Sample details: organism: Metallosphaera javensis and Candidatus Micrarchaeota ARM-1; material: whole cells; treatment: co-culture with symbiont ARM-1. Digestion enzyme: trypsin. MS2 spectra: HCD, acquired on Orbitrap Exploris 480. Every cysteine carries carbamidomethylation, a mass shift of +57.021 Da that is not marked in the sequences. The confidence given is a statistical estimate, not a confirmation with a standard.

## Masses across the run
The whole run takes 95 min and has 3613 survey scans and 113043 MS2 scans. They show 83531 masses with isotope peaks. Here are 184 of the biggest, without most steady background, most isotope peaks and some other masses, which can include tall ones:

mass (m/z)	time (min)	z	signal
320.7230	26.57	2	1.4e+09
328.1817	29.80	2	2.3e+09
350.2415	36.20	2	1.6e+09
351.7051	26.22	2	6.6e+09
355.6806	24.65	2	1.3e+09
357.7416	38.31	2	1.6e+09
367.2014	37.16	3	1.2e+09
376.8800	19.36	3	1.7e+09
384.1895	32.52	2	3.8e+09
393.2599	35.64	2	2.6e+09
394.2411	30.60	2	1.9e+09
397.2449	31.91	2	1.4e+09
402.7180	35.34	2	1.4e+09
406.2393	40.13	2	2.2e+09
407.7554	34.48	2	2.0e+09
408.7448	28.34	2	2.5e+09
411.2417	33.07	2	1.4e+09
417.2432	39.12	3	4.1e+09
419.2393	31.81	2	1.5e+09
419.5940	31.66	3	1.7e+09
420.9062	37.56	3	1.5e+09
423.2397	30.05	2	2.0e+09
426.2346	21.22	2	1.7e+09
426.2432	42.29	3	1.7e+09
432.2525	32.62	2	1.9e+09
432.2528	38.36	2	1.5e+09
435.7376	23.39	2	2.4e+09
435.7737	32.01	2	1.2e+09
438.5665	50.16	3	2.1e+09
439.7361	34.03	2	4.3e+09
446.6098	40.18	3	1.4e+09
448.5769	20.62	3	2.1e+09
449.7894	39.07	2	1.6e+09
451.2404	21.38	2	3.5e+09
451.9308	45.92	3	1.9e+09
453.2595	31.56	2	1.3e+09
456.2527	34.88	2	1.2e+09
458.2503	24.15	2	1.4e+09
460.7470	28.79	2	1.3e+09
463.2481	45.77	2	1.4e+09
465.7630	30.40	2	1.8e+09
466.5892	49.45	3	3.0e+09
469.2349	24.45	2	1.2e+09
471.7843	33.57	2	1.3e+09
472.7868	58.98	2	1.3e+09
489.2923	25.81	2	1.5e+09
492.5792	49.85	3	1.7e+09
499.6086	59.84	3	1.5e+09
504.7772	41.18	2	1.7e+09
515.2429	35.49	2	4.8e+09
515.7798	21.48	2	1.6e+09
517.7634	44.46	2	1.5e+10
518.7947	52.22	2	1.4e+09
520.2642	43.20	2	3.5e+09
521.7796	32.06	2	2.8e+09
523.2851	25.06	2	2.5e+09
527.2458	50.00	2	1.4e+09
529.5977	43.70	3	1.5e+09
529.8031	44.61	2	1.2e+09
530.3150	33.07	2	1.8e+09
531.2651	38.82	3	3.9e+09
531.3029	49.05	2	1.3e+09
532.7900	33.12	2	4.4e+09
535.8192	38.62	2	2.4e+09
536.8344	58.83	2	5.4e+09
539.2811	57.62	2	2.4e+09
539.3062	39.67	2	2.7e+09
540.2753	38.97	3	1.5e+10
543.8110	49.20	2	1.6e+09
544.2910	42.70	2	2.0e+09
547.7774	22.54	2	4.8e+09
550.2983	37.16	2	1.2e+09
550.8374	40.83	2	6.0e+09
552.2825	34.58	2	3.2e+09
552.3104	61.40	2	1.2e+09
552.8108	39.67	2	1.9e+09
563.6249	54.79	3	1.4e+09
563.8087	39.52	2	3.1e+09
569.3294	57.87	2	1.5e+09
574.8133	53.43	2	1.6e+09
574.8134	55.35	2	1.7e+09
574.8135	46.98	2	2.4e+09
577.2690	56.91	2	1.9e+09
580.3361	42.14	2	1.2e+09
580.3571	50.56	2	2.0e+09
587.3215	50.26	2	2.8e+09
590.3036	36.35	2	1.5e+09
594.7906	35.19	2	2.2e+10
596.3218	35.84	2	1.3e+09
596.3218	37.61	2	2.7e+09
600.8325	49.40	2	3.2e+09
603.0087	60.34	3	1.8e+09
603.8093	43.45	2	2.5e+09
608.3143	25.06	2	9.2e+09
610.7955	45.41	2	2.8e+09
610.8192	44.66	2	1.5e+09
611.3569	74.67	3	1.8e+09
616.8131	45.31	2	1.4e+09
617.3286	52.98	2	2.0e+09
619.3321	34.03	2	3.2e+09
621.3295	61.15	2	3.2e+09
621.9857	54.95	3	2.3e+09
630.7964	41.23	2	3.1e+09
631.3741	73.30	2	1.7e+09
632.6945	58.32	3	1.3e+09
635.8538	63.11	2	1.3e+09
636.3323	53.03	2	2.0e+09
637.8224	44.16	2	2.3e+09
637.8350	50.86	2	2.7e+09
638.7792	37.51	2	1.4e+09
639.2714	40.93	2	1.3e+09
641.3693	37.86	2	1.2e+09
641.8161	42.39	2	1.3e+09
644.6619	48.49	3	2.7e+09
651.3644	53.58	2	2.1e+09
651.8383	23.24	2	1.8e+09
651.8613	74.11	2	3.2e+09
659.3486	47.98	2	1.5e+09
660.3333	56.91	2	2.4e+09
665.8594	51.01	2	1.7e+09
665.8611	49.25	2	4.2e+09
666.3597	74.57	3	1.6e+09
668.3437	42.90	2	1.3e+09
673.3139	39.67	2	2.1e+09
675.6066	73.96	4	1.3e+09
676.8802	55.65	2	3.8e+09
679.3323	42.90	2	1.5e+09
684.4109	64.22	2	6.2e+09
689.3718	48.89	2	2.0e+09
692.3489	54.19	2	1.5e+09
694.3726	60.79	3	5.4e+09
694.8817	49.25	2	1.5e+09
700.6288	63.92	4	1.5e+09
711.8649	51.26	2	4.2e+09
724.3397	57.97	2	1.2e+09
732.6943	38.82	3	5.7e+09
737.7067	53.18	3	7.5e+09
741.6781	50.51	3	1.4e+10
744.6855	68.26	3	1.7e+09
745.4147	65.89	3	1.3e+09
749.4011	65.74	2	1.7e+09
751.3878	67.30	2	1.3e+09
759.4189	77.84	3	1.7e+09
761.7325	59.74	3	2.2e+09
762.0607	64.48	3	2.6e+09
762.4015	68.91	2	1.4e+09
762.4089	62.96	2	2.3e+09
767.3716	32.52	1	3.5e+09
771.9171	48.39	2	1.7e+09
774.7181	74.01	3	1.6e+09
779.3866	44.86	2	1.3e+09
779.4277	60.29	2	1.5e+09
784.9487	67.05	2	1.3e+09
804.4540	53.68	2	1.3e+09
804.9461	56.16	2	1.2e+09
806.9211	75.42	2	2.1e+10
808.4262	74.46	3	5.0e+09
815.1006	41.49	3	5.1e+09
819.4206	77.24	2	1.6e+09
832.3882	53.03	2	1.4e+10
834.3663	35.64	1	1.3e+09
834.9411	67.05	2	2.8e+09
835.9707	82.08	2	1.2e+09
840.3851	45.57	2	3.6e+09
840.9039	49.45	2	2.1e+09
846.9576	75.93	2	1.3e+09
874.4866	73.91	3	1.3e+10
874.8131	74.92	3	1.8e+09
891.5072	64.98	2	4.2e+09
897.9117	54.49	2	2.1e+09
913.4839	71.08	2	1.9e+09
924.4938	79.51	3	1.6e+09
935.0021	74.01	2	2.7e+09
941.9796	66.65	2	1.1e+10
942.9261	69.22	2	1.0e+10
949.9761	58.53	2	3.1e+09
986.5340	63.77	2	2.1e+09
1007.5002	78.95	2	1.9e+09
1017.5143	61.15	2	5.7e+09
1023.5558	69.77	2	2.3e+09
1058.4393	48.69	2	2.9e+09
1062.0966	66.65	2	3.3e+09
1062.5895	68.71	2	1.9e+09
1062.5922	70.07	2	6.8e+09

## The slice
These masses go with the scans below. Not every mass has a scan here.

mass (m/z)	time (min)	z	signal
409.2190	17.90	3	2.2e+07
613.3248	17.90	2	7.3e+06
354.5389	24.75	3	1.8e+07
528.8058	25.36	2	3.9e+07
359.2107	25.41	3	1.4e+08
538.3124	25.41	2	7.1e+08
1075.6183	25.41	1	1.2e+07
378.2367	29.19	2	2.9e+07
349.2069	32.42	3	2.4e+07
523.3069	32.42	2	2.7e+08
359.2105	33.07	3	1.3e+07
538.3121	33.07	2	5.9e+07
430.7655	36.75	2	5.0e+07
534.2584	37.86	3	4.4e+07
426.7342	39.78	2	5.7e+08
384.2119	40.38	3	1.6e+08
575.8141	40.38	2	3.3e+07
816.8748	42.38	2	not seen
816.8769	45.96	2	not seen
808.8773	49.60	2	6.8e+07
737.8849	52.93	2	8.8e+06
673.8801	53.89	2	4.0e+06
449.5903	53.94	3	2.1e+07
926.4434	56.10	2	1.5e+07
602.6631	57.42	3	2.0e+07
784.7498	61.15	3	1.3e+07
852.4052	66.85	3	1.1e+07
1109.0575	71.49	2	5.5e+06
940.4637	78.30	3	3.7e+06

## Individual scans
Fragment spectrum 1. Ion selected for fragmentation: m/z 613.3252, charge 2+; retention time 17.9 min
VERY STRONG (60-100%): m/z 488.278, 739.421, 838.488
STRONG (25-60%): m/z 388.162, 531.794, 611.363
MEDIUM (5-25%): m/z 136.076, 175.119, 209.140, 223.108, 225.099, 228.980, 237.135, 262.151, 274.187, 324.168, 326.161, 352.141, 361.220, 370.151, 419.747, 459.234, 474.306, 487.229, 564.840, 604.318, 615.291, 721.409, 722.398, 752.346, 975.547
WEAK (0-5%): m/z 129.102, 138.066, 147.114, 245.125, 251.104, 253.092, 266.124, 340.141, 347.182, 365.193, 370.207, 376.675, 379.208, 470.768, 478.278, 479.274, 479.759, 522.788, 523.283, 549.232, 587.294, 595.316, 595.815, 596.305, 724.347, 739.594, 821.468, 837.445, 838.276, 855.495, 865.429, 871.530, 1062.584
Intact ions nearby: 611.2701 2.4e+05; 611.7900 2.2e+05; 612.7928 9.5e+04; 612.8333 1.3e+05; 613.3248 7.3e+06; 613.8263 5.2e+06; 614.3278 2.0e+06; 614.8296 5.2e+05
Top hit: YSHVQHIVSR, 99%
Fragment matches:
* 739.421 = y6
* 488.278 = y8++
* 838.488 = y7
* 388.162 = b3
* 611.363 = y5
* 531.794 = y9++
* 370.151 = b3-H2O
* 209.140 = int HV-CO
* 474.306 = y4
* 237.135 = int HV
* 604.318 = precursor-H2O++
* 175.119 = y1
* 487.229 = b4
* 361.220 = y3
* 225.099 = int SH
* 975.547 = y8
* 136.076 = imm Y
* 262.151 = y2
* 722.398 = y6-NH3
* 459.234 = a4
* 721.409 = y6-H2O
* 615.291 = b5
* 752.346 = b6
* 223.108 = a2
* 324.168 = int SHV
* 419.747 = y7++
* 523.283 = y9-NH3++
* 522.788 = y9-H2O++
* 365.193 = int HVQ
* 865.429 = b7
* 821.468 = y7-NH3
* 245.125 = y2-NH3
* 251.104 = b2
* 479.759 = y8-NH3++
* 1062.584 = y9
* 479.274 = y8-H2O++
* 478.278 = int VQHI
* 587.294 = a5
* 266.124 = int QH
* 379.208 = int QHI
* 376.675 = b6++

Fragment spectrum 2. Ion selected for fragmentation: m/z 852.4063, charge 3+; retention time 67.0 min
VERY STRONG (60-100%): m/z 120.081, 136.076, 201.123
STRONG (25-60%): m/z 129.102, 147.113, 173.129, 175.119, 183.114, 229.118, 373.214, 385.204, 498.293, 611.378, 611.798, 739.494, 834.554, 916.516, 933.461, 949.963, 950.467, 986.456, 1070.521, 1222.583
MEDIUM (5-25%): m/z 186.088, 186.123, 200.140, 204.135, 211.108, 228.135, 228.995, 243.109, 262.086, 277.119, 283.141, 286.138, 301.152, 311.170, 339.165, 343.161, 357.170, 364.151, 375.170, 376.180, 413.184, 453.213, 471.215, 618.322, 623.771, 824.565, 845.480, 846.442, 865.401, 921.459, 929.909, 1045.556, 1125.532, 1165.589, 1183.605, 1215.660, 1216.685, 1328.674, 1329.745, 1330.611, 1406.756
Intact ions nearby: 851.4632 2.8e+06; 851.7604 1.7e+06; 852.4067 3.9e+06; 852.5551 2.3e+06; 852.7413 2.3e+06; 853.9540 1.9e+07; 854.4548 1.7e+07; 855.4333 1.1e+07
Top hit: EVQNILEEEGCAIHSIDEVAS(+27.99)GK, 85%
Fragment matches:
* 201.123 = a2
* 1070.521 = y10
* 986.456 = y18++
* 229.118 = b2
* 129.102 = y1-H2O
* 933.461 = y9
* 147.113 = y1
* 339.165 = b3-H2O
* 357.170 = b3
* 186.123 = y2-H2O
* 343.161 = int VAS(+27.99)G
* 929.909 = y17++
* 301.152 = y3-H2O
* 865.401 = y16++
* 1165.589 = y11-H2O
* 204.135 = y2
* 211.108 = b2-H2O
* 1183.605 = y11
* 286.138 = int VAS(+27.99)
* 471.215 = b4
* 453.213 = b4-H2O

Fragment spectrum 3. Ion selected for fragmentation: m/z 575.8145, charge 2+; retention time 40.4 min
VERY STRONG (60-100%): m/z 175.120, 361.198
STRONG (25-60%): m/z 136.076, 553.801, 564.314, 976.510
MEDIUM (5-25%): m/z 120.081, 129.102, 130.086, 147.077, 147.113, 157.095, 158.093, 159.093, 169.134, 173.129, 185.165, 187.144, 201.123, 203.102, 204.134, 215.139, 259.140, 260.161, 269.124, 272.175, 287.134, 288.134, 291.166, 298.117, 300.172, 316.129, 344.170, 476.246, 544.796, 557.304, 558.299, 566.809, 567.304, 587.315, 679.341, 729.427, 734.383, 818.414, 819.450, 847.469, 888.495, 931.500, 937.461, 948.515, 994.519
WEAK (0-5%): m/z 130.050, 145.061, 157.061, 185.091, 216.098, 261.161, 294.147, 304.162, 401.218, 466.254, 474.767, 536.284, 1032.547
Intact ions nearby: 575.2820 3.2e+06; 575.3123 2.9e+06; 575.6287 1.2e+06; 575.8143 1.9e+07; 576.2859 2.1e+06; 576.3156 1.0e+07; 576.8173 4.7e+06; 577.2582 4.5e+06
Top hit: TTIRDFLER, 99%
Fragment matches:
* 175.120 = y1
* 976.510 = b8
* 564.314 = y4
* 931.500 = y7-NH3
* 818.414 = y6-NH3
* 679.341 = y5
* 587.315 = b5
* 847.469 = b7
* 567.304 = precursor-NH3++
* 566.809 = precursor-H2O++
* 158.093 = y1-NH3
* 948.515 = a8
* 203.102 = b2
* 734.383 = b6
* 120.081 = imm F
* 187.144 = int TI-CO
* 215.139 = int TI
* 287.134 = y2-NH3
* 1032.547 = y8-NH3
* 466.254 = y7-NH3++
* 474.767 = y7++
* 304.162 = y2
* 261.161 = int FL
* 185.091 = b2-H2O

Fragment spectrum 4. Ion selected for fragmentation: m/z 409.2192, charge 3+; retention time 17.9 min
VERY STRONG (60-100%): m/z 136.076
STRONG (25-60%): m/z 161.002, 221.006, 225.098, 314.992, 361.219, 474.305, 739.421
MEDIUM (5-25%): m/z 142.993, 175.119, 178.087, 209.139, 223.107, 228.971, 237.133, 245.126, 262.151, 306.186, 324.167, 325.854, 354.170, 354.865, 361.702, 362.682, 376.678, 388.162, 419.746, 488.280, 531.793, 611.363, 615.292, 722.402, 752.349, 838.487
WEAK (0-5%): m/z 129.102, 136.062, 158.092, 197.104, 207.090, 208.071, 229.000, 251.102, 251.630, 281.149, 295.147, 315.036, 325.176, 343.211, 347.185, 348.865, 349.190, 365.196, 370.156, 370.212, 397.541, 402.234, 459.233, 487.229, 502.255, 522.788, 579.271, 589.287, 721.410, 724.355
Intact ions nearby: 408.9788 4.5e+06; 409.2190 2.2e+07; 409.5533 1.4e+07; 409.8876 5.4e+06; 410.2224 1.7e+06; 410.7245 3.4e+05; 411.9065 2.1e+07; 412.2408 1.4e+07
Same neutral mass as scan 1, in a different charge state and at about the same time. Recurring here: scan 1's y3, y4, y5, y6, y7, y7++, y8++ and y9++.
Top hit: YSHVQHIVSR, 99%
Fragment matches:
* 136.076 = imm Y
* 361.219 = y3
* 474.305 = y4
* 739.421 = y6
* 225.098 = int SH
* 325.854 = y8+++
* 838.487 = y7
* 611.363 = y5
* 488.280 = y8++
* 306.186 = y5++
* 531.793 = y9++
* 175.119 = y1
* 262.151 = y2
* 223.107 = a2
* 209.139 = int HV-CO
* 419.746 = y7++
* 237.133 = int HV
* 354.865 = y9+++
* 361.702 = y6-NH3++
* 388.162 = b3
* 324.167 = int SHV
* 376.678 = b6++
* 752.349 = b6
* 245.126 = y2-NH3
* 615.292 = b5
* 722.402 = y6-NH3
* 365.196 = int HVQ
* 724.355 = a6
* 502.255 = int HVQH
* 251.102 = b2
* 487.229 = b4
* 197.104 = int SH-CO
* 370.156 = b3-H2O
* 370.212 = y6++
* 522.788 = y9-H2O++
* 343.211 = y3-H2O
* 721.410 = y6-H2O
* 207.090 = int SH-H2O
* 158.092 = y1-NH3
* 459.233 = a4

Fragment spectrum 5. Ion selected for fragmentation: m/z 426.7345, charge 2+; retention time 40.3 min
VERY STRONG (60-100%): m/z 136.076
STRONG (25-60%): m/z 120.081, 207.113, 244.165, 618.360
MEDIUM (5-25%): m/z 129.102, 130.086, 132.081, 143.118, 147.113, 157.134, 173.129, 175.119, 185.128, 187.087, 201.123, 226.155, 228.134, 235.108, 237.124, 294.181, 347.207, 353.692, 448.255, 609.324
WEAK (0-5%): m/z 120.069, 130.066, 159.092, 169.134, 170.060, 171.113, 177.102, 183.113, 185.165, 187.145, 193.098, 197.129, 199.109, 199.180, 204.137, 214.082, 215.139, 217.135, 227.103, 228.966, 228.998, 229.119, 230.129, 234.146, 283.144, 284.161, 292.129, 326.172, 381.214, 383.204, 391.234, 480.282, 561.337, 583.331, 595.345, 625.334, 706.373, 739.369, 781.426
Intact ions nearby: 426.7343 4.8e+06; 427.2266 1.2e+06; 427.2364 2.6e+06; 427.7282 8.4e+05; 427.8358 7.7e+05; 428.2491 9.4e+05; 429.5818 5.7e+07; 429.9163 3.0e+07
Top hit: INFSFPK, 65%
Fragment matches:
* 244.165 = y2
* 120.081 = imm F
* 129.102 = y1-H2O
* 147.113 = y1
* 228.134 = b2
* 130.086 = y1-NH3
* 226.155 = y2-H2O
* 347.207 = a3
* 391.234 = y3
* 625.334 = y5

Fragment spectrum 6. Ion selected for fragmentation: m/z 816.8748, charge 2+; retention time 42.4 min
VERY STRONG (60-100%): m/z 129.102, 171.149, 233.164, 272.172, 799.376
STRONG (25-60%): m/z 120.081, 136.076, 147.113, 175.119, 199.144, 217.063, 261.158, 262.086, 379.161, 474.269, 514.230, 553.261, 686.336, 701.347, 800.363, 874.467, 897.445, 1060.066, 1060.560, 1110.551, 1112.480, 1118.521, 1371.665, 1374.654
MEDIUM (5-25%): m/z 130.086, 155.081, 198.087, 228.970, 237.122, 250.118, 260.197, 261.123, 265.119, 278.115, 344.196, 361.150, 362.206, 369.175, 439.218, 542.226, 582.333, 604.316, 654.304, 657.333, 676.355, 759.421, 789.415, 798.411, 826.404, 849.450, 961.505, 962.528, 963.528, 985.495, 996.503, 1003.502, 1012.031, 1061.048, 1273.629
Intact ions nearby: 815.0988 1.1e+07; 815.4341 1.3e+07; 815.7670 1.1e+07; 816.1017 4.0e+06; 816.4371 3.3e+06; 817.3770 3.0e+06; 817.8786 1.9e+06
Top hit: unidentified

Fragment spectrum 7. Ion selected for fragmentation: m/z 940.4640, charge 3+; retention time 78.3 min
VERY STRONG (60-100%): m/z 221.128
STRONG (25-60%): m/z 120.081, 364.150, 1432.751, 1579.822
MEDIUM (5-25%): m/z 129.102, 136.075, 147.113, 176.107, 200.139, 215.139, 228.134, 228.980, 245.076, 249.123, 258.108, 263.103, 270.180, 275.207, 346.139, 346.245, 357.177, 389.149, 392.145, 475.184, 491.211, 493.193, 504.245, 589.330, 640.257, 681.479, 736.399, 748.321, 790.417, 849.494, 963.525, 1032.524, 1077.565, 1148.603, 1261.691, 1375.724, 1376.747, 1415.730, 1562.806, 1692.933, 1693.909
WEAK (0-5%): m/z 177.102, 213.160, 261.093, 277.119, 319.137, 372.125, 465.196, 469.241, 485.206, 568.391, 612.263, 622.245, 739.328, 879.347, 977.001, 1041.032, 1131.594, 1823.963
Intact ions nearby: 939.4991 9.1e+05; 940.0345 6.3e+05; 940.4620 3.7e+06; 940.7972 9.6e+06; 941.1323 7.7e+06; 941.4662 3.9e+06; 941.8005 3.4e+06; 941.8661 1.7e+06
Top hit: TFDEFVQEMIFGNLANNIFNEAKK, 99%
Fragment matches:
* 221.128 = a2
* 120.081 = imm F
* 1579.822 = y14
* 1432.751 = y13
* 364.150 = b3
* 1148.603 = y10
* 249.123 = b2
* 392.145 = int FDE
* 245.076 = int DE
* 736.399 = y6
* 1077.565 = y9
* 129.102 = y1-H2O
* 493.193 = b4
* 389.149 = int QEM
* 258.108 = int QE
* 589.330 = y5
* 963.525 = y8
* 1261.691 = y11
* 1032.524 = y18-NH3++
* 228.134 = int VQ
* 357.177 = int VQE
* 1562.806 = y14-NH3
* 263.103 = int FD
* 147.113 = y1
* 790.417 = y14++
* 475.184 = b4-H2O
* 1375.724 = y12
* 504.245 = int EFVQ
* 200.139 = int AK
* 1415.730 = y13-NH3
* 346.139 = b3-H2O
* 849.494 = y7
* 640.257 = b5
* 275.207 = y2
* 346.245 = y3
* 491.211 = int DEFV
* 622.245 = b5-H2O
* 277.119 = int EF
* 465.196 = a4
* 319.137 = int FGN
* 1131.594 = y10-NH3
* 1041.032 = y18++
* 739.328 = b6
* 1823.963 = y16
* 261.093 = int EM
* 612.263 = a5
* 977.001 = y17++

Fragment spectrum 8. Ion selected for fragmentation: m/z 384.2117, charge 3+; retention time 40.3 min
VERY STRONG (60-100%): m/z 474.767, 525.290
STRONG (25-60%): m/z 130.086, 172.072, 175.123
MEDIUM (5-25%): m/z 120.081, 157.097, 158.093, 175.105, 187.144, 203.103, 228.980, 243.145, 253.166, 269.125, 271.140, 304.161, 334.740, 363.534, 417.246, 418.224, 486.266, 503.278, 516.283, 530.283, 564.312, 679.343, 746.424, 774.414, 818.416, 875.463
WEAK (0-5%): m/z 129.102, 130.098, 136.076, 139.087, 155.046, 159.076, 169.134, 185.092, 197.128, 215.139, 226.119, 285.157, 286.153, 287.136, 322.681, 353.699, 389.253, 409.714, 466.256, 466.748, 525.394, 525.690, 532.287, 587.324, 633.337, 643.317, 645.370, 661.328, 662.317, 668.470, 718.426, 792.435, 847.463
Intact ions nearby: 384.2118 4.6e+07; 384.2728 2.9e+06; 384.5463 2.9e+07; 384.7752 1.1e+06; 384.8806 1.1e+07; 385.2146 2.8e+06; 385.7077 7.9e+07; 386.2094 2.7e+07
Same neutral mass as scan 3, in a different charge state and at about the same time. Recurring here: that scan's b2, b7, y2, y4, y5 and y7++.
Top hit: TTIRDFLER, 99%
Fragment matches:
* 474.767 = y7++
* 525.290 = y8++
* 304.161 = y2
* 418.224 = y6++
* 679.343 = y5
* 417.246 = y3
* 187.144 = int TI-CO
* 564.312 = y4
* 818.416 = y6-NH3
* 120.081 = imm F
* 175.105 = a2
* 203.103 = b2
* 516.283 = y8-H2O++
* 486.266 = int TIRD
* 158.093 = y1-NH3
* 287.136 = y2-NH3
* 409.714 = y6-NH3++
* 285.157 = b5-H2O++
* 661.328 = y5-H2O
* 466.256 = y7-NH3++
* 215.139 = int TI
* 197.128 = int TI-H2O
* 847.463 = b7
* 662.317 = y5-NH3
* 286.153 = y2-H2O
* 185.092 = b2-H2O
* 532.287 = int IRDF

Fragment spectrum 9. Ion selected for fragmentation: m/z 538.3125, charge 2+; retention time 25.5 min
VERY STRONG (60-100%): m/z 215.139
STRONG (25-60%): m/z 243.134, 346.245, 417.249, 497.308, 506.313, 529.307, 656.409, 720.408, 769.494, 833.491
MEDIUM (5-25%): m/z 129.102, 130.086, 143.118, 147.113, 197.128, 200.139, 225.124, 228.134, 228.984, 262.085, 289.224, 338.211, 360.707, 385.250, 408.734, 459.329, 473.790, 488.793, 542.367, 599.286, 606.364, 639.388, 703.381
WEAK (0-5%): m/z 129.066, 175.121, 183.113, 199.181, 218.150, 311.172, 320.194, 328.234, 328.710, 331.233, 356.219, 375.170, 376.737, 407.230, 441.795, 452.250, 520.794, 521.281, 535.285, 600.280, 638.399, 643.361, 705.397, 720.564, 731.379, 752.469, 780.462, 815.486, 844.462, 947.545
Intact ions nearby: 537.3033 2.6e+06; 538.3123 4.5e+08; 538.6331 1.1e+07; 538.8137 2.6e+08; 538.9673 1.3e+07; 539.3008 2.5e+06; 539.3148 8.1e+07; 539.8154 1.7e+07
Top hit: ELLNM(+15.99)IGK(+14.02)K, 90%
Fragment matches:
* 215.139 = a2
* 720.408 = y6
* 243.134 = b2
* 833.491 = y7
* 529.307 = precursor-H2O++
* 769.494 = y7-CH4SO
* 656.409 = y6-CH4SO
* 417.249 = y7++
* 346.245 = y3
* 506.313 = precursor-CH4SO++
* 459.329 = y4
* 606.364 = y5
* 542.367 = y5-CH4SO
* 473.790 = y8++
* 147.113 = y1
* 360.707 = y6++
* 225.124 = b2-H2O
* 200.139 = int GK(+14.02)
* 385.250 = y7-CH4SO++
* 599.286 = b5-H2O
* 228.134 = int LN
* 338.211 = b3-H2O
* 703.381 = y6-NH3
* 130.086 = y1-NH3
* 129.102 = y1-H2O
* 289.224 = y2
* 408.734 = y7-NH3++
* 262.085 = int NM(+15.99)
* 375.170 = int LNM(+15.99)
* 328.234 = y3-H2O
* 328.710 = y6-CH4SO++
* 452.250 = b4-H2O
* 441.795 = y8-CH4SO++
* 356.219 = b3

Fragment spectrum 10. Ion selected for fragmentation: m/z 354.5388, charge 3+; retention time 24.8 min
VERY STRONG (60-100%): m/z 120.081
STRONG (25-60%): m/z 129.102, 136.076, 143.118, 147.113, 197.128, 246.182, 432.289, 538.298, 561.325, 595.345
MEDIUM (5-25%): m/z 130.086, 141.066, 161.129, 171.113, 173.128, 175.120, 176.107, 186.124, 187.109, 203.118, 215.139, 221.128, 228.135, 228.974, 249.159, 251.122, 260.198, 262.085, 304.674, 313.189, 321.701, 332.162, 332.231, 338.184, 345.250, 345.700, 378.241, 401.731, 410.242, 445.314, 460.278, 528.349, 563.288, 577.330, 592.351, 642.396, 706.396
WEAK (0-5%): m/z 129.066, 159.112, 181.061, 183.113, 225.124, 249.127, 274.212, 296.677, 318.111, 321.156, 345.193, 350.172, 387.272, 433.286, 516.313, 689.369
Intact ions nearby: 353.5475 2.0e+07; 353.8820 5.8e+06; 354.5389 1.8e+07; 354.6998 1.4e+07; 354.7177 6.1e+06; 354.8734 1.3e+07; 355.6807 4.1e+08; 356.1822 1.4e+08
Against scan 9, this peptide measures about 14.02 Da lighter. Shared peaks include scan 9's y1. Moved by the same mass, divided by the ion's charge: that scan's y3 to 332.231, y4 to 445.314, y5 to 592.351, y6 to 706.396, y7++ to 410.242.
Top hit: ELLNM(+15.99)IGKK, 99%
Fragment matches:
* 147.113 = y1
* 129.102 = y1-H2O
* 130.086 = y1-NH3
* 215.139 = a2
* 410.242 = y7++
* 706.396 = y6
* 332.231 = y3
* 378.241 = y7-CH4SO++
* 642.396 = y6-CH4SO
* 445.314 = y4
* 592.351 = y5
* 528.349 = y5-CH4SO
* 401.731 = y7-NH3++
* 296.677 = y5++
* 225.124 = b2-H2O
* 689.369 = y6-NH3

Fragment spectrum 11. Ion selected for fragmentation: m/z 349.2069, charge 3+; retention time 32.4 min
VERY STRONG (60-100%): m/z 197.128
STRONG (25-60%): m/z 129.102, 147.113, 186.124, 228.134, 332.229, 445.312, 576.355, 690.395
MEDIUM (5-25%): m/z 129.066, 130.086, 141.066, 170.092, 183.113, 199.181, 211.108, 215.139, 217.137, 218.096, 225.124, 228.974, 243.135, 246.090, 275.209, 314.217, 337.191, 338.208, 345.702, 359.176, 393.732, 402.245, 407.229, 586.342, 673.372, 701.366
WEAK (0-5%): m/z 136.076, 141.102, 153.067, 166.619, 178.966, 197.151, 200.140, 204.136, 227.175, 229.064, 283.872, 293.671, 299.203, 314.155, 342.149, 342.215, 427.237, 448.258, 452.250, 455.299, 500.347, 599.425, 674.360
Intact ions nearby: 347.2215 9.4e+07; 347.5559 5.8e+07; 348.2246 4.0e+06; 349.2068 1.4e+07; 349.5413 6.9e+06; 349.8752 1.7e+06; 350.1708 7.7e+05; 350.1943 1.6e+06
Compared with scan 10, the neutral mass is about 16.00 Da lighter. Shared peaks include scan 10's y1, y3 and y4. Moved by the same mass, divided by the ion's charge: scan 10's y5 to 576.355, y6 to 690.395, y7++ to 402.245.
Top hit: ELLNMIGKK, 99%
Fragment matches:
* 129.102 = y1-H2O
* 332.229 = y3
* 445.312 = y4
* 228.134 = int LN
* 690.395 = y6
* 186.124 = int GK
* 576.355 = y5
* 147.113 = y1
* 215.139 = a2
* 345.702 = y6++
* 218.096 = int NM-CO
* 130.086 = y1-NH3
* 246.090 = int NM
* 673.372 = y6-NH3
* 402.245 = y7++
* 359.176 = int LNM
* 393.732 = y7-NH3++
* 225.124 = b2-H2O
* 199.181 = int LL-CO
* 337.191 = y6-NH3++
* 275.209 = y2
* 338.208 = b3-H2O
* 243.135 = b2
* 314.217 = y3-H2O
* 166.619 = y3++
* 452.250 = b4-H2O
* 200.140 = int LN-CO
* 227.175 = int LL

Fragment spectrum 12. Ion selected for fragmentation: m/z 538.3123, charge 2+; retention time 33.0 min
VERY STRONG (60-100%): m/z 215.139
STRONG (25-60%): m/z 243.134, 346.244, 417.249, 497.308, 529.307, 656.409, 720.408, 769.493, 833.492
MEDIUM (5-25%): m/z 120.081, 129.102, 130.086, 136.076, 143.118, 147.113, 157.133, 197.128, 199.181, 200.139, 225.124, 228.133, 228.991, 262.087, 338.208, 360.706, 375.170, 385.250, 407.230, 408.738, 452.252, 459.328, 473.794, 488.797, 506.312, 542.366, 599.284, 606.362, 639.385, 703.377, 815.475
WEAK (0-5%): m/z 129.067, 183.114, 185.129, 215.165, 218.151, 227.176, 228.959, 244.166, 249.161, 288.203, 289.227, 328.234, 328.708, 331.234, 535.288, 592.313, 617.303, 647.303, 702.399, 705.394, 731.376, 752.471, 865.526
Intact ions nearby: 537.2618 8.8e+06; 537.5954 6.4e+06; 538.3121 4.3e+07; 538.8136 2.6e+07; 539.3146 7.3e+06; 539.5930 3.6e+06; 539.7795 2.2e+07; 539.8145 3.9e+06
The same precursor as scan 9, but 8 min later. Recurring here: scan 9's y3, y4, y5, y6, y6++, y7, y7++ and y8++.
Top hit: ELLNM(+15.99)IGK(+14.02)K, 90%
Fragment matches:
* 215.139 = a2
* 720.408 = y6
* 243.134 = b2
* 833.492 = y7
* 656.409 = y6-CH4SO
* 769.493 = y7-CH4SO
* 529.307 = precursor-H2O++
* 346.244 = y3
* 417.249 = y7++
* 459.328 = y4
* 506.312 = precursor-CH4SO++
* 606.362 = y5
* 147.113 = y1
* 129.102 = y1-H2O
* 542.366 = y5-CH4SO
* 225.124 = b2-H2O
* 360.706 = y6++
* 703.377 = y6-NH3
* 228.133 = int LN
* 200.139 = int GK(+14.02)
* 473.794 = y8++
* 599.284 = b5-H2O
* 385.250 = y7-CH4SO++
* 130.086 = y1-NH3
* 199.181 = int LL-CO
* 375.170 = int LNM(+15.99)
* 338.208 = b3-H2O
* 452.252 = b4-H2O
* 262.087 = int NM(+15.99)
* 408.738 = y7-NH3++
* 289.227 = y2
* 617.303 = b5
* 328.708 = y6-CH4SO++
* 328.234 = y3-H2O
* 227.176 = int LL

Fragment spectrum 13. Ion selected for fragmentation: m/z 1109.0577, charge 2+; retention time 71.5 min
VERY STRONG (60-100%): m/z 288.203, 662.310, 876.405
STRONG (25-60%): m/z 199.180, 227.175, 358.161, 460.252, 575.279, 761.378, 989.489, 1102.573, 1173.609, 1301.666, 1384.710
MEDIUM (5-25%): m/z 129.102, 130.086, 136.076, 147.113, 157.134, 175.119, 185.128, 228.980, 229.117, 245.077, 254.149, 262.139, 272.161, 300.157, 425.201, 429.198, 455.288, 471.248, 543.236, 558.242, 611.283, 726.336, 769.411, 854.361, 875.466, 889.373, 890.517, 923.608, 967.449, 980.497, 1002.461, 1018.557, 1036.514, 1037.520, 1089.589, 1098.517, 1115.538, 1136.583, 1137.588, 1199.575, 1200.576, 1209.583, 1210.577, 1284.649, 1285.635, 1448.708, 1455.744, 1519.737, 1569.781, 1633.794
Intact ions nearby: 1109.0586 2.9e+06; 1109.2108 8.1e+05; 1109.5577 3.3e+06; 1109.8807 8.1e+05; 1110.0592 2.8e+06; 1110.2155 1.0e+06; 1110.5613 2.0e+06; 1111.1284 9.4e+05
Top hit: unidentified

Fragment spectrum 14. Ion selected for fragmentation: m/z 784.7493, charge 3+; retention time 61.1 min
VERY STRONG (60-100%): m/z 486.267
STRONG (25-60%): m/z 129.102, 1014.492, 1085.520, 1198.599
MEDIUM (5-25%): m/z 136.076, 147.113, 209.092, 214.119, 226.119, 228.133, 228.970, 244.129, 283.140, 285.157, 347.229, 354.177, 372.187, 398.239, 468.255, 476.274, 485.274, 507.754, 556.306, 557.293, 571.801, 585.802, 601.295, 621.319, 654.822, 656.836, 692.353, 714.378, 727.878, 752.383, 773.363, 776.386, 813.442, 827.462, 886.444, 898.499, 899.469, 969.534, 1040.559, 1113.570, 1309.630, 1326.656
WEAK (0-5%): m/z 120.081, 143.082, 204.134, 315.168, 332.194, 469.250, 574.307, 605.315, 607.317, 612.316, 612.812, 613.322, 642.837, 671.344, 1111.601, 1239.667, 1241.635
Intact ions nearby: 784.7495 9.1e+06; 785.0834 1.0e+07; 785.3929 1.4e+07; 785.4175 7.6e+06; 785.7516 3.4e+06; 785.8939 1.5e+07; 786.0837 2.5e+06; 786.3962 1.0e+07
Top hit: KGIGEACGLQVGAAAAAILDPGQGK, 99%
Fragment matches:
* 486.267 = y5
* 1014.492 = b10
* 129.102 = y1-H2O
* 621.319 = b13++
* 585.802 = b12++
* 656.836 = b14++
* 898.499 = y9
* 601.295 = y6
* 714.378 = y7
* 886.444 = b9
* 827.462 = y8
* 969.534 = y10
* 372.187 = y4-NH3
* 507.754 = b10++
* 773.363 = b8
* 1040.559 = y11
* 485.274 = b5
* 692.353 = b15++
* 283.140 = int PGQ
* 147.113 = y1
* 556.306 = b6
* 1113.570 = b11
* 727.878 = b16++
* 557.293 = b11++
* 228.133 = int QV
* 476.274 = y10-H2O++
* 285.157 = int QVG
* 214.119 = int AAA
* 398.239 = int GLQV
* 612.812 = b13-NH3++
* 143.082 = int AA
* 1239.667 = y14
* 315.168 = y3-NH3
* 1241.635 = b13
* 332.194 = y3
* 204.134 = y2
* 1111.601 = y12
* 612.316 = b13-H2O++

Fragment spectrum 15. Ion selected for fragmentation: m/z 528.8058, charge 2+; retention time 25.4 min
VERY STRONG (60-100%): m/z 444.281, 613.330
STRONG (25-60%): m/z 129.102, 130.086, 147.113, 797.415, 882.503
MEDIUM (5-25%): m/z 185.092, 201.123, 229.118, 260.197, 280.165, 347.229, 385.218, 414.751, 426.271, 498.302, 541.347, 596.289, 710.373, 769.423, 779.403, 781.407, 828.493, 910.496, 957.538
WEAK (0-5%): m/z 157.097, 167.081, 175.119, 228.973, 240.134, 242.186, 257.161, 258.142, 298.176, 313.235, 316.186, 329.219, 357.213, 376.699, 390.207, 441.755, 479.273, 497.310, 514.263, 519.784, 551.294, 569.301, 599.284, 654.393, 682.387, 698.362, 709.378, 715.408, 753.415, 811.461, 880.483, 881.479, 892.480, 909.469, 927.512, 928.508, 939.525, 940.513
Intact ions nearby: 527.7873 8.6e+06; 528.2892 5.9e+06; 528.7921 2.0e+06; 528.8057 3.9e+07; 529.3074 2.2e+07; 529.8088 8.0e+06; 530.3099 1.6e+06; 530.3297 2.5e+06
Top hit: VEIRDPSLK, 99%
Fragment matches:
* 613.330 = b5
* 444.281 = y4
* 147.113 = y1
* 129.102 = y1-H2O
* 130.086 = y1-NH3
* 797.415 = b7
* 882.503 = a8
* 910.496 = b8
* 260.197 = y2
* 385.218 = int IRD
* 414.751 = y7++
* 779.403 = b7-H2O
* 229.118 = b2
* 201.123 = a2
* 347.229 = y3
* 828.493 = y7
* 957.538 = y8
* 280.165 = int PSL-H2O
* 426.271 = y4-H2O
* 185.092 = int PS
* 498.302 = b4
* 769.423 = a7
* 298.176 = int PSL
* 167.081 = int PS-H2O
* 811.461 = y7-NH3
* 242.186 = y2-H2O
* 479.273 = y8++
* 329.219 = y3-H2O
* 940.513 = y8-NH3
* 390.207 = b7-H2O++
* 715.408 = y6
* 892.480 = b8-H2O
* 157.097 = int PS-CO
* 514.263 = int EIRD
* 939.525 = y8-H2O

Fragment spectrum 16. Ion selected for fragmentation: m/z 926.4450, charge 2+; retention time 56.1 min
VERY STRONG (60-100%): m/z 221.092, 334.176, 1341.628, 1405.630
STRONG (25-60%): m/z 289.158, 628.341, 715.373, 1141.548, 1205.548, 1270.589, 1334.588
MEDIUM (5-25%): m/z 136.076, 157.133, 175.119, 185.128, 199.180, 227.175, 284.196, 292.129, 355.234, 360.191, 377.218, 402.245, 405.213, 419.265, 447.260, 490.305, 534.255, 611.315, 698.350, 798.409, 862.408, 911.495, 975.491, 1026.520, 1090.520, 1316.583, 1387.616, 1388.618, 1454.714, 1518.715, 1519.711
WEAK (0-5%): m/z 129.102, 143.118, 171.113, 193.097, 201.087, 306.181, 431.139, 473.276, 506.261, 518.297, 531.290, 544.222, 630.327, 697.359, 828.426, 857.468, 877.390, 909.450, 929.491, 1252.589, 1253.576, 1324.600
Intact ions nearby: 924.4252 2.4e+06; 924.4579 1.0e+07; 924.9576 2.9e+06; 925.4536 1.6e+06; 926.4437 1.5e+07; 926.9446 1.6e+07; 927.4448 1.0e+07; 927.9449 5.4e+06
Top hit: YGLIAEDDLM(+15.99)SPEINR, 99%
Fragment matches:
* 334.176 = b3
* 1405.630 = y12
* 1341.628 = y12-CH4SO
* 221.092 = b2
* 715.373 = y6
* 628.341 = y5
* 1334.588 = y11
* 1270.589 = y11-CH4SO
* 289.158 = y2
* 1205.548 = y10
* 1141.548 = y10-CH4SO
* 862.408 = y7
* 136.076 = imm Y
* 419.265 = a4
* 975.491 = y8
* 1090.520 = y9
* 911.495 = y8-CH4SO
* 1026.520 = y9-CH4SO
* 199.180 = int LI-CO
* 402.245 = y3
* 798.409 = y7-CH4SO
* 175.119 = y1
* 284.196 = int GLI
* 1519.711 = y13 isotope
* 1454.714 = y13-CH4SO
* 1518.715 = y13
* 185.128 = int IA
* 355.234 = int GLIA
* 447.260 = b4
* 1388.618 = y12-H2O isotope
* 1387.616 = y12-H2O
* 1316.583 = y11-H2O
* 611.315 = y5-NH3
* 227.175 = int LI
* 157.133 = int IA-CO
* 490.305 = a5
* 698.350 = y6-NH3
* 143.118 = int GL-CO
* 201.087 = int AE
* 531.290 = y4
* 193.097 = a2
* 306.181 = a3
* 431.139 = int AEDD
* 171.113 = int GL
* 518.297 = b5
* 697.359 = y6-H2O
* 877.390 = b8

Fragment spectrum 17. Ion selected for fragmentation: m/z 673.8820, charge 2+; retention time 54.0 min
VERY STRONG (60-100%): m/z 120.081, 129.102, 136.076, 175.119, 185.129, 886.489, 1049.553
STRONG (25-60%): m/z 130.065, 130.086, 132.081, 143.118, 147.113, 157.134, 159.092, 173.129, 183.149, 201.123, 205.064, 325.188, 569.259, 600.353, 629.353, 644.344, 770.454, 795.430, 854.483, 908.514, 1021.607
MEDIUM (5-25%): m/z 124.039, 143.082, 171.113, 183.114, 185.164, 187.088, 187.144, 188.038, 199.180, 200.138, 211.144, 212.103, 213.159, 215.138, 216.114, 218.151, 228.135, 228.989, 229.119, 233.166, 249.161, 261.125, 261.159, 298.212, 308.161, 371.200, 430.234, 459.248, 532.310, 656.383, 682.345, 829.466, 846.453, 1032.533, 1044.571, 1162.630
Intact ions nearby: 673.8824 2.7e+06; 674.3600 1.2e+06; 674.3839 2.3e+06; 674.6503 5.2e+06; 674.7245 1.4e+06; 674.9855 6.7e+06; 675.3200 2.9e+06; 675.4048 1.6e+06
Top hit: ALLYGSIGIFHR, 99%
Fragment matches:
* 1049.553 = y9
* 136.076 = imm Y
* 886.489 = y8
* 120.081 = imm F
* 175.119 = y1
* 185.129 = b2
* 157.134 = a2
* 629.353 = y5
* 1162.630 = y10
* 829.466 = y7
* 1032.533 = y9-NH3
* 298.212 = b3
* 459.248 = y3

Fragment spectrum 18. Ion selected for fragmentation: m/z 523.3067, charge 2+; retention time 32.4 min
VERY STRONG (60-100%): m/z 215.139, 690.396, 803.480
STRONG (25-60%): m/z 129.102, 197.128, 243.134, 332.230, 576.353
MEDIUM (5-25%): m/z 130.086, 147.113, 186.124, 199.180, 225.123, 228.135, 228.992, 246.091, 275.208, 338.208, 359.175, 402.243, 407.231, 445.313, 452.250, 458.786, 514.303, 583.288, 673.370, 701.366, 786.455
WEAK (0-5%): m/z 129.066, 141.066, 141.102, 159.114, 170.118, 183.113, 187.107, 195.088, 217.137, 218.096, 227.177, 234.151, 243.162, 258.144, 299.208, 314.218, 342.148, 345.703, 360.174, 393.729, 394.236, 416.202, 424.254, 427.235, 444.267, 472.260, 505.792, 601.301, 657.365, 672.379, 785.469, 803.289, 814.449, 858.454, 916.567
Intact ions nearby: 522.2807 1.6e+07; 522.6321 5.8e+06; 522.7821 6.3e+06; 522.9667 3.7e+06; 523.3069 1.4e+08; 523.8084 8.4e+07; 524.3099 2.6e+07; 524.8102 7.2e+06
Same neutral mass as scan 11, at another charge and at about the same time. Shared peaks include scan 11's y1, y2, y3, y4, y5, y6, y6++ and y7++.
Top hit: ELLNMIGKK, 99%
Fragment matches:
* 215.139 = a2
* 690.396 = y6
* 803.480 = y7
* 332.230 = y3
* 576.353 = y5
* 243.134 = b2
* 129.102 = y1-H2O
* 445.313 = y4
* 228.135 = int LN
* 186.124 = int GK
* 514.303 = precursor-H2O++
* 673.370 = y6-NH3
* 147.113 = y1
* 359.175 = int LNM
* 452.250 = b4-H2O
* 225.123 = b2-H2O
* 402.243 = y7++
* 583.288 = b5-H2O
* 338.208 = b3-H2O
* 130.086 = y1-NH3
* 246.091 = int NM
* 275.208 = y2
* 199.180 = int LL-CO
* 458.786 = y8++
* 786.455 = y7-NH3
* 299.208 = int IGK
* 345.703 = y6++
* 916.567 = y8
* 314.218 = y3-H2O
* 601.301 = b5
* 472.260 = int LLNM
* 218.096 = int NM-CO
* 227.177 = int LL
* 393.729 = y7-NH3++

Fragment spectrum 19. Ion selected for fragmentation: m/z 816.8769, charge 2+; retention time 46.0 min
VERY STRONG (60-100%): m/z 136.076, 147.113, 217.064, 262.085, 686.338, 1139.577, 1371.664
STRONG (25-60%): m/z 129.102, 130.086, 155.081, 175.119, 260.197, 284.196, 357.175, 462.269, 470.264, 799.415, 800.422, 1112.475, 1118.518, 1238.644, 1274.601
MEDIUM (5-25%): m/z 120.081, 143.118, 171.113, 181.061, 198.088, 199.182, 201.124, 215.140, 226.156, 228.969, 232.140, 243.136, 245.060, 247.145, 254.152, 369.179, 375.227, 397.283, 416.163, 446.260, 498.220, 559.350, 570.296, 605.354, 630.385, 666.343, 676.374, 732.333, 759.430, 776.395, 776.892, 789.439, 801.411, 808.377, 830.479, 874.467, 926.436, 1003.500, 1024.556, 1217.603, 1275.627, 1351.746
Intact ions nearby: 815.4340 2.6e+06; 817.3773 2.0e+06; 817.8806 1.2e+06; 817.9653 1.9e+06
Top hit: none found

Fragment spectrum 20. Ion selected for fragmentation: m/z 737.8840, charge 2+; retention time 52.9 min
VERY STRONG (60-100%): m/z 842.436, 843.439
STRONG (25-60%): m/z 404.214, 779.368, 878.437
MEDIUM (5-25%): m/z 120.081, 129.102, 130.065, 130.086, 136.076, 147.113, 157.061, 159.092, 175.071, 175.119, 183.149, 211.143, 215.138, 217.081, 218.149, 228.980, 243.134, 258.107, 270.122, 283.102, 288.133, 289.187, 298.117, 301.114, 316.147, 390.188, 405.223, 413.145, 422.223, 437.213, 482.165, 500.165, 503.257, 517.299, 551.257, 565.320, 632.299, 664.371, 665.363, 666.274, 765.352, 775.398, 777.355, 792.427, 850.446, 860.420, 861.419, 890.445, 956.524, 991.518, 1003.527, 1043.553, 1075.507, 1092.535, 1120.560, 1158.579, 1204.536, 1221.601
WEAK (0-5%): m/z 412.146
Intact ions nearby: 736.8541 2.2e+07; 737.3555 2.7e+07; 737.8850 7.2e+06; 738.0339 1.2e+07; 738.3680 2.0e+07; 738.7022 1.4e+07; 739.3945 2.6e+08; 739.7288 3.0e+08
Top hit: GVSEVIILTDGEDK, 90%
Fragment matches:
* 129.102 = a2
* 147.113 = y1
* 1003.527 = y9
* 890.445 = y8
* 777.355 = y7
* 130.086 = y1-NH3
* 437.213 = y8-NH3++
Apparently also in the isolation window: LGEHNIDVLEGNEQFINAAK, charge 3, m/z 737.71; its peaks: y2 218.149, y3 289.187, b5 551.257, b7 779.368, b8 878.437, b9 991.518, b10 1120.560

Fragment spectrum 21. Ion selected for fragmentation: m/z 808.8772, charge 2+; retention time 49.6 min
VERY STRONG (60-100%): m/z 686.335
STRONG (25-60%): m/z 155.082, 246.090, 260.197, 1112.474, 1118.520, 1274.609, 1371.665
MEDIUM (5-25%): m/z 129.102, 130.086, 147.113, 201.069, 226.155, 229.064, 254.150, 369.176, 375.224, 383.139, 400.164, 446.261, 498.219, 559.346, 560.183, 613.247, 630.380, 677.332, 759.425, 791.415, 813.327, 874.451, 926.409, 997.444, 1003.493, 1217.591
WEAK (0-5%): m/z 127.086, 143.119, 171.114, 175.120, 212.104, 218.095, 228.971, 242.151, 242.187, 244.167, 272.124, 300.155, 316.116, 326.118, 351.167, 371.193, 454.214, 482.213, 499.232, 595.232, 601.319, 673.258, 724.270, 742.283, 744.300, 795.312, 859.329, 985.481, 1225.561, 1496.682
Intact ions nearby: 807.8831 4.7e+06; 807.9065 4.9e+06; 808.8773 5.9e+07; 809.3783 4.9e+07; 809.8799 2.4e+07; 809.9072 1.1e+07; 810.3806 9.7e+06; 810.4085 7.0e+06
Top hit: no confident match

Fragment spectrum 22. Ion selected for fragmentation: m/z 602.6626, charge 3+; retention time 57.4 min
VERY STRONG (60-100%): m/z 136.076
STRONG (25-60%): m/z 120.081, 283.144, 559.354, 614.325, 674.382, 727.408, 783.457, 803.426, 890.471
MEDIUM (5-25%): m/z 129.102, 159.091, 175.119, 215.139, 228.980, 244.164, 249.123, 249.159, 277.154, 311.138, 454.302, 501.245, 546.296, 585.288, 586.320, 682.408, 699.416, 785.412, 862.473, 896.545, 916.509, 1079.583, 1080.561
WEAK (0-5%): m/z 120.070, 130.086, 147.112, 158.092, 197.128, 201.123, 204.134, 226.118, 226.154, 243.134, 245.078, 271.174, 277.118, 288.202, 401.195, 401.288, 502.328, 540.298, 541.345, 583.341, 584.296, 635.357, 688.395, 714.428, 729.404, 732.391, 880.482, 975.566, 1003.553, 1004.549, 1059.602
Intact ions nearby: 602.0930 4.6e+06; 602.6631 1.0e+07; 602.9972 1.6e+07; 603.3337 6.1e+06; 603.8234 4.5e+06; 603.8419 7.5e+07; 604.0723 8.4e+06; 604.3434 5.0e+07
Top hit: RGTEGLIYLEDGTLLR, 99%
Fragment matches:
* 136.076 = imm Y
* 727.408 = b7
* 803.426 = y7
* 614.325 = b6
* 890.471 = b8
* 559.354 = y5
* 674.382 = y6
* 175.119 = y1
* 699.416 = a7
* 916.509 = y8
* 249.159 = int IY-CO
* 862.473 = a8
* 1079.583 = y9
* 501.245 = b5
* 215.139 = int TL
* 785.412 = y7-H2O
* 277.154 = int IY
* 288.202 = y2
* 975.566 = a9
* 1004.549 = b9 isotope
* 1003.553 = b9
* 502.328 = y4
* 401.288 = y3
* 243.134 = int LE
* 158.092 = b3++
* 245.078 = int ED
* 541.345 = y5-H2O
* 197.128 = int TL-H2O
* 271.174 = y2-NH3

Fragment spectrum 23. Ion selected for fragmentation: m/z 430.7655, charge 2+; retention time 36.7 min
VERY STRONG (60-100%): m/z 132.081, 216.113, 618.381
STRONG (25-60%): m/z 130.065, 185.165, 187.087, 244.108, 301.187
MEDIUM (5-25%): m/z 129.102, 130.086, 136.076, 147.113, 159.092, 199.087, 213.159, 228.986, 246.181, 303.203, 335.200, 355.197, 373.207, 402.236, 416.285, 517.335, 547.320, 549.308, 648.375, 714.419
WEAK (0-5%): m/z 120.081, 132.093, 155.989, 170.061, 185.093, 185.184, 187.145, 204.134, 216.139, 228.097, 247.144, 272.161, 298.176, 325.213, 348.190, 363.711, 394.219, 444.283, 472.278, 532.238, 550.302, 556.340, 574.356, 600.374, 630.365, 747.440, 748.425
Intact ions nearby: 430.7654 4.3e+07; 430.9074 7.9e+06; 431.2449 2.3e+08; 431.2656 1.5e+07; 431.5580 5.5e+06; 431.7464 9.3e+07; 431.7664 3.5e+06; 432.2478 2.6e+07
Top hit: LVVFTPGK, 99%
Fragment matches:
* 185.165 = a2
* 301.187 = y3
* 147.113 = y1
* 714.419 = b7
* 648.375 = y6
* 213.159 = b2
* 129.102 = y1-H2O
* 130.086 = y1-NH3
* 402.236 = y4
* 549.308 = y5
* 747.440 = y7
* 630.365 = y6-H2O
* 204.134 = y2
* 348.190 = int VFT
* 120.081 = imm F

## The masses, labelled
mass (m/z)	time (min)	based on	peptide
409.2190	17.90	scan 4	YSHVQHIVSR
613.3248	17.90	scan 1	YSHVQHIVSR
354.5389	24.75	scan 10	ELLNM(+15.99)IGKK
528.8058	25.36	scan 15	VEIRDPSLK
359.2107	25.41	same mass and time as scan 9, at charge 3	ELLNM(+15.99)IGK(+14.02)K
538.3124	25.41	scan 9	ELLNM(+15.99)IGK(+14.02)K
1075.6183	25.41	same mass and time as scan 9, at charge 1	ELLNM(+15.99)IGK(+14.02)K
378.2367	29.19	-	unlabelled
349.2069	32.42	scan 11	ELLNMIGKK
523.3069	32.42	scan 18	ELLNMIGKK
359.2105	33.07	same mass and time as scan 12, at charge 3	ELLNM(+15.99)IGK(+14.02)K
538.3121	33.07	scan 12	ELLNM(+15.99)IGK(+14.02)K
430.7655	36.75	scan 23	LVVFTPGK
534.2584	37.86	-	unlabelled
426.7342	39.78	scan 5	INFSFPK (uncertain)
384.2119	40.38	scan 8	TTIRDFLER
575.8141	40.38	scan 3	TTIRDFLER
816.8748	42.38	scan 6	unlabelled
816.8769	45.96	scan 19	unlabelled
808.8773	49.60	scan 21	unlabelled
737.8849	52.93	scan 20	GVSEVIILTDGEDK
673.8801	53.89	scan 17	ALLYGSIGIFHR
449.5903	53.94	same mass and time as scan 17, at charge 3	ALLYGSIGIFHR
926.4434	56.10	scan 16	YGLIAEDDLM(+15.99)SPEINR
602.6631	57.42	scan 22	RGTEGLIYLEDGTLLR
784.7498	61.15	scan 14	KGIGEACGLQVGAAAAAILDPGQGK
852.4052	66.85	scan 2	EVQNILEEEGCAIHSIDEVAS(+27.99)GK
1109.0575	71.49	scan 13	unlabelled
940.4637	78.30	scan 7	TFDEFVQEMIFGNLANNIFNEAKK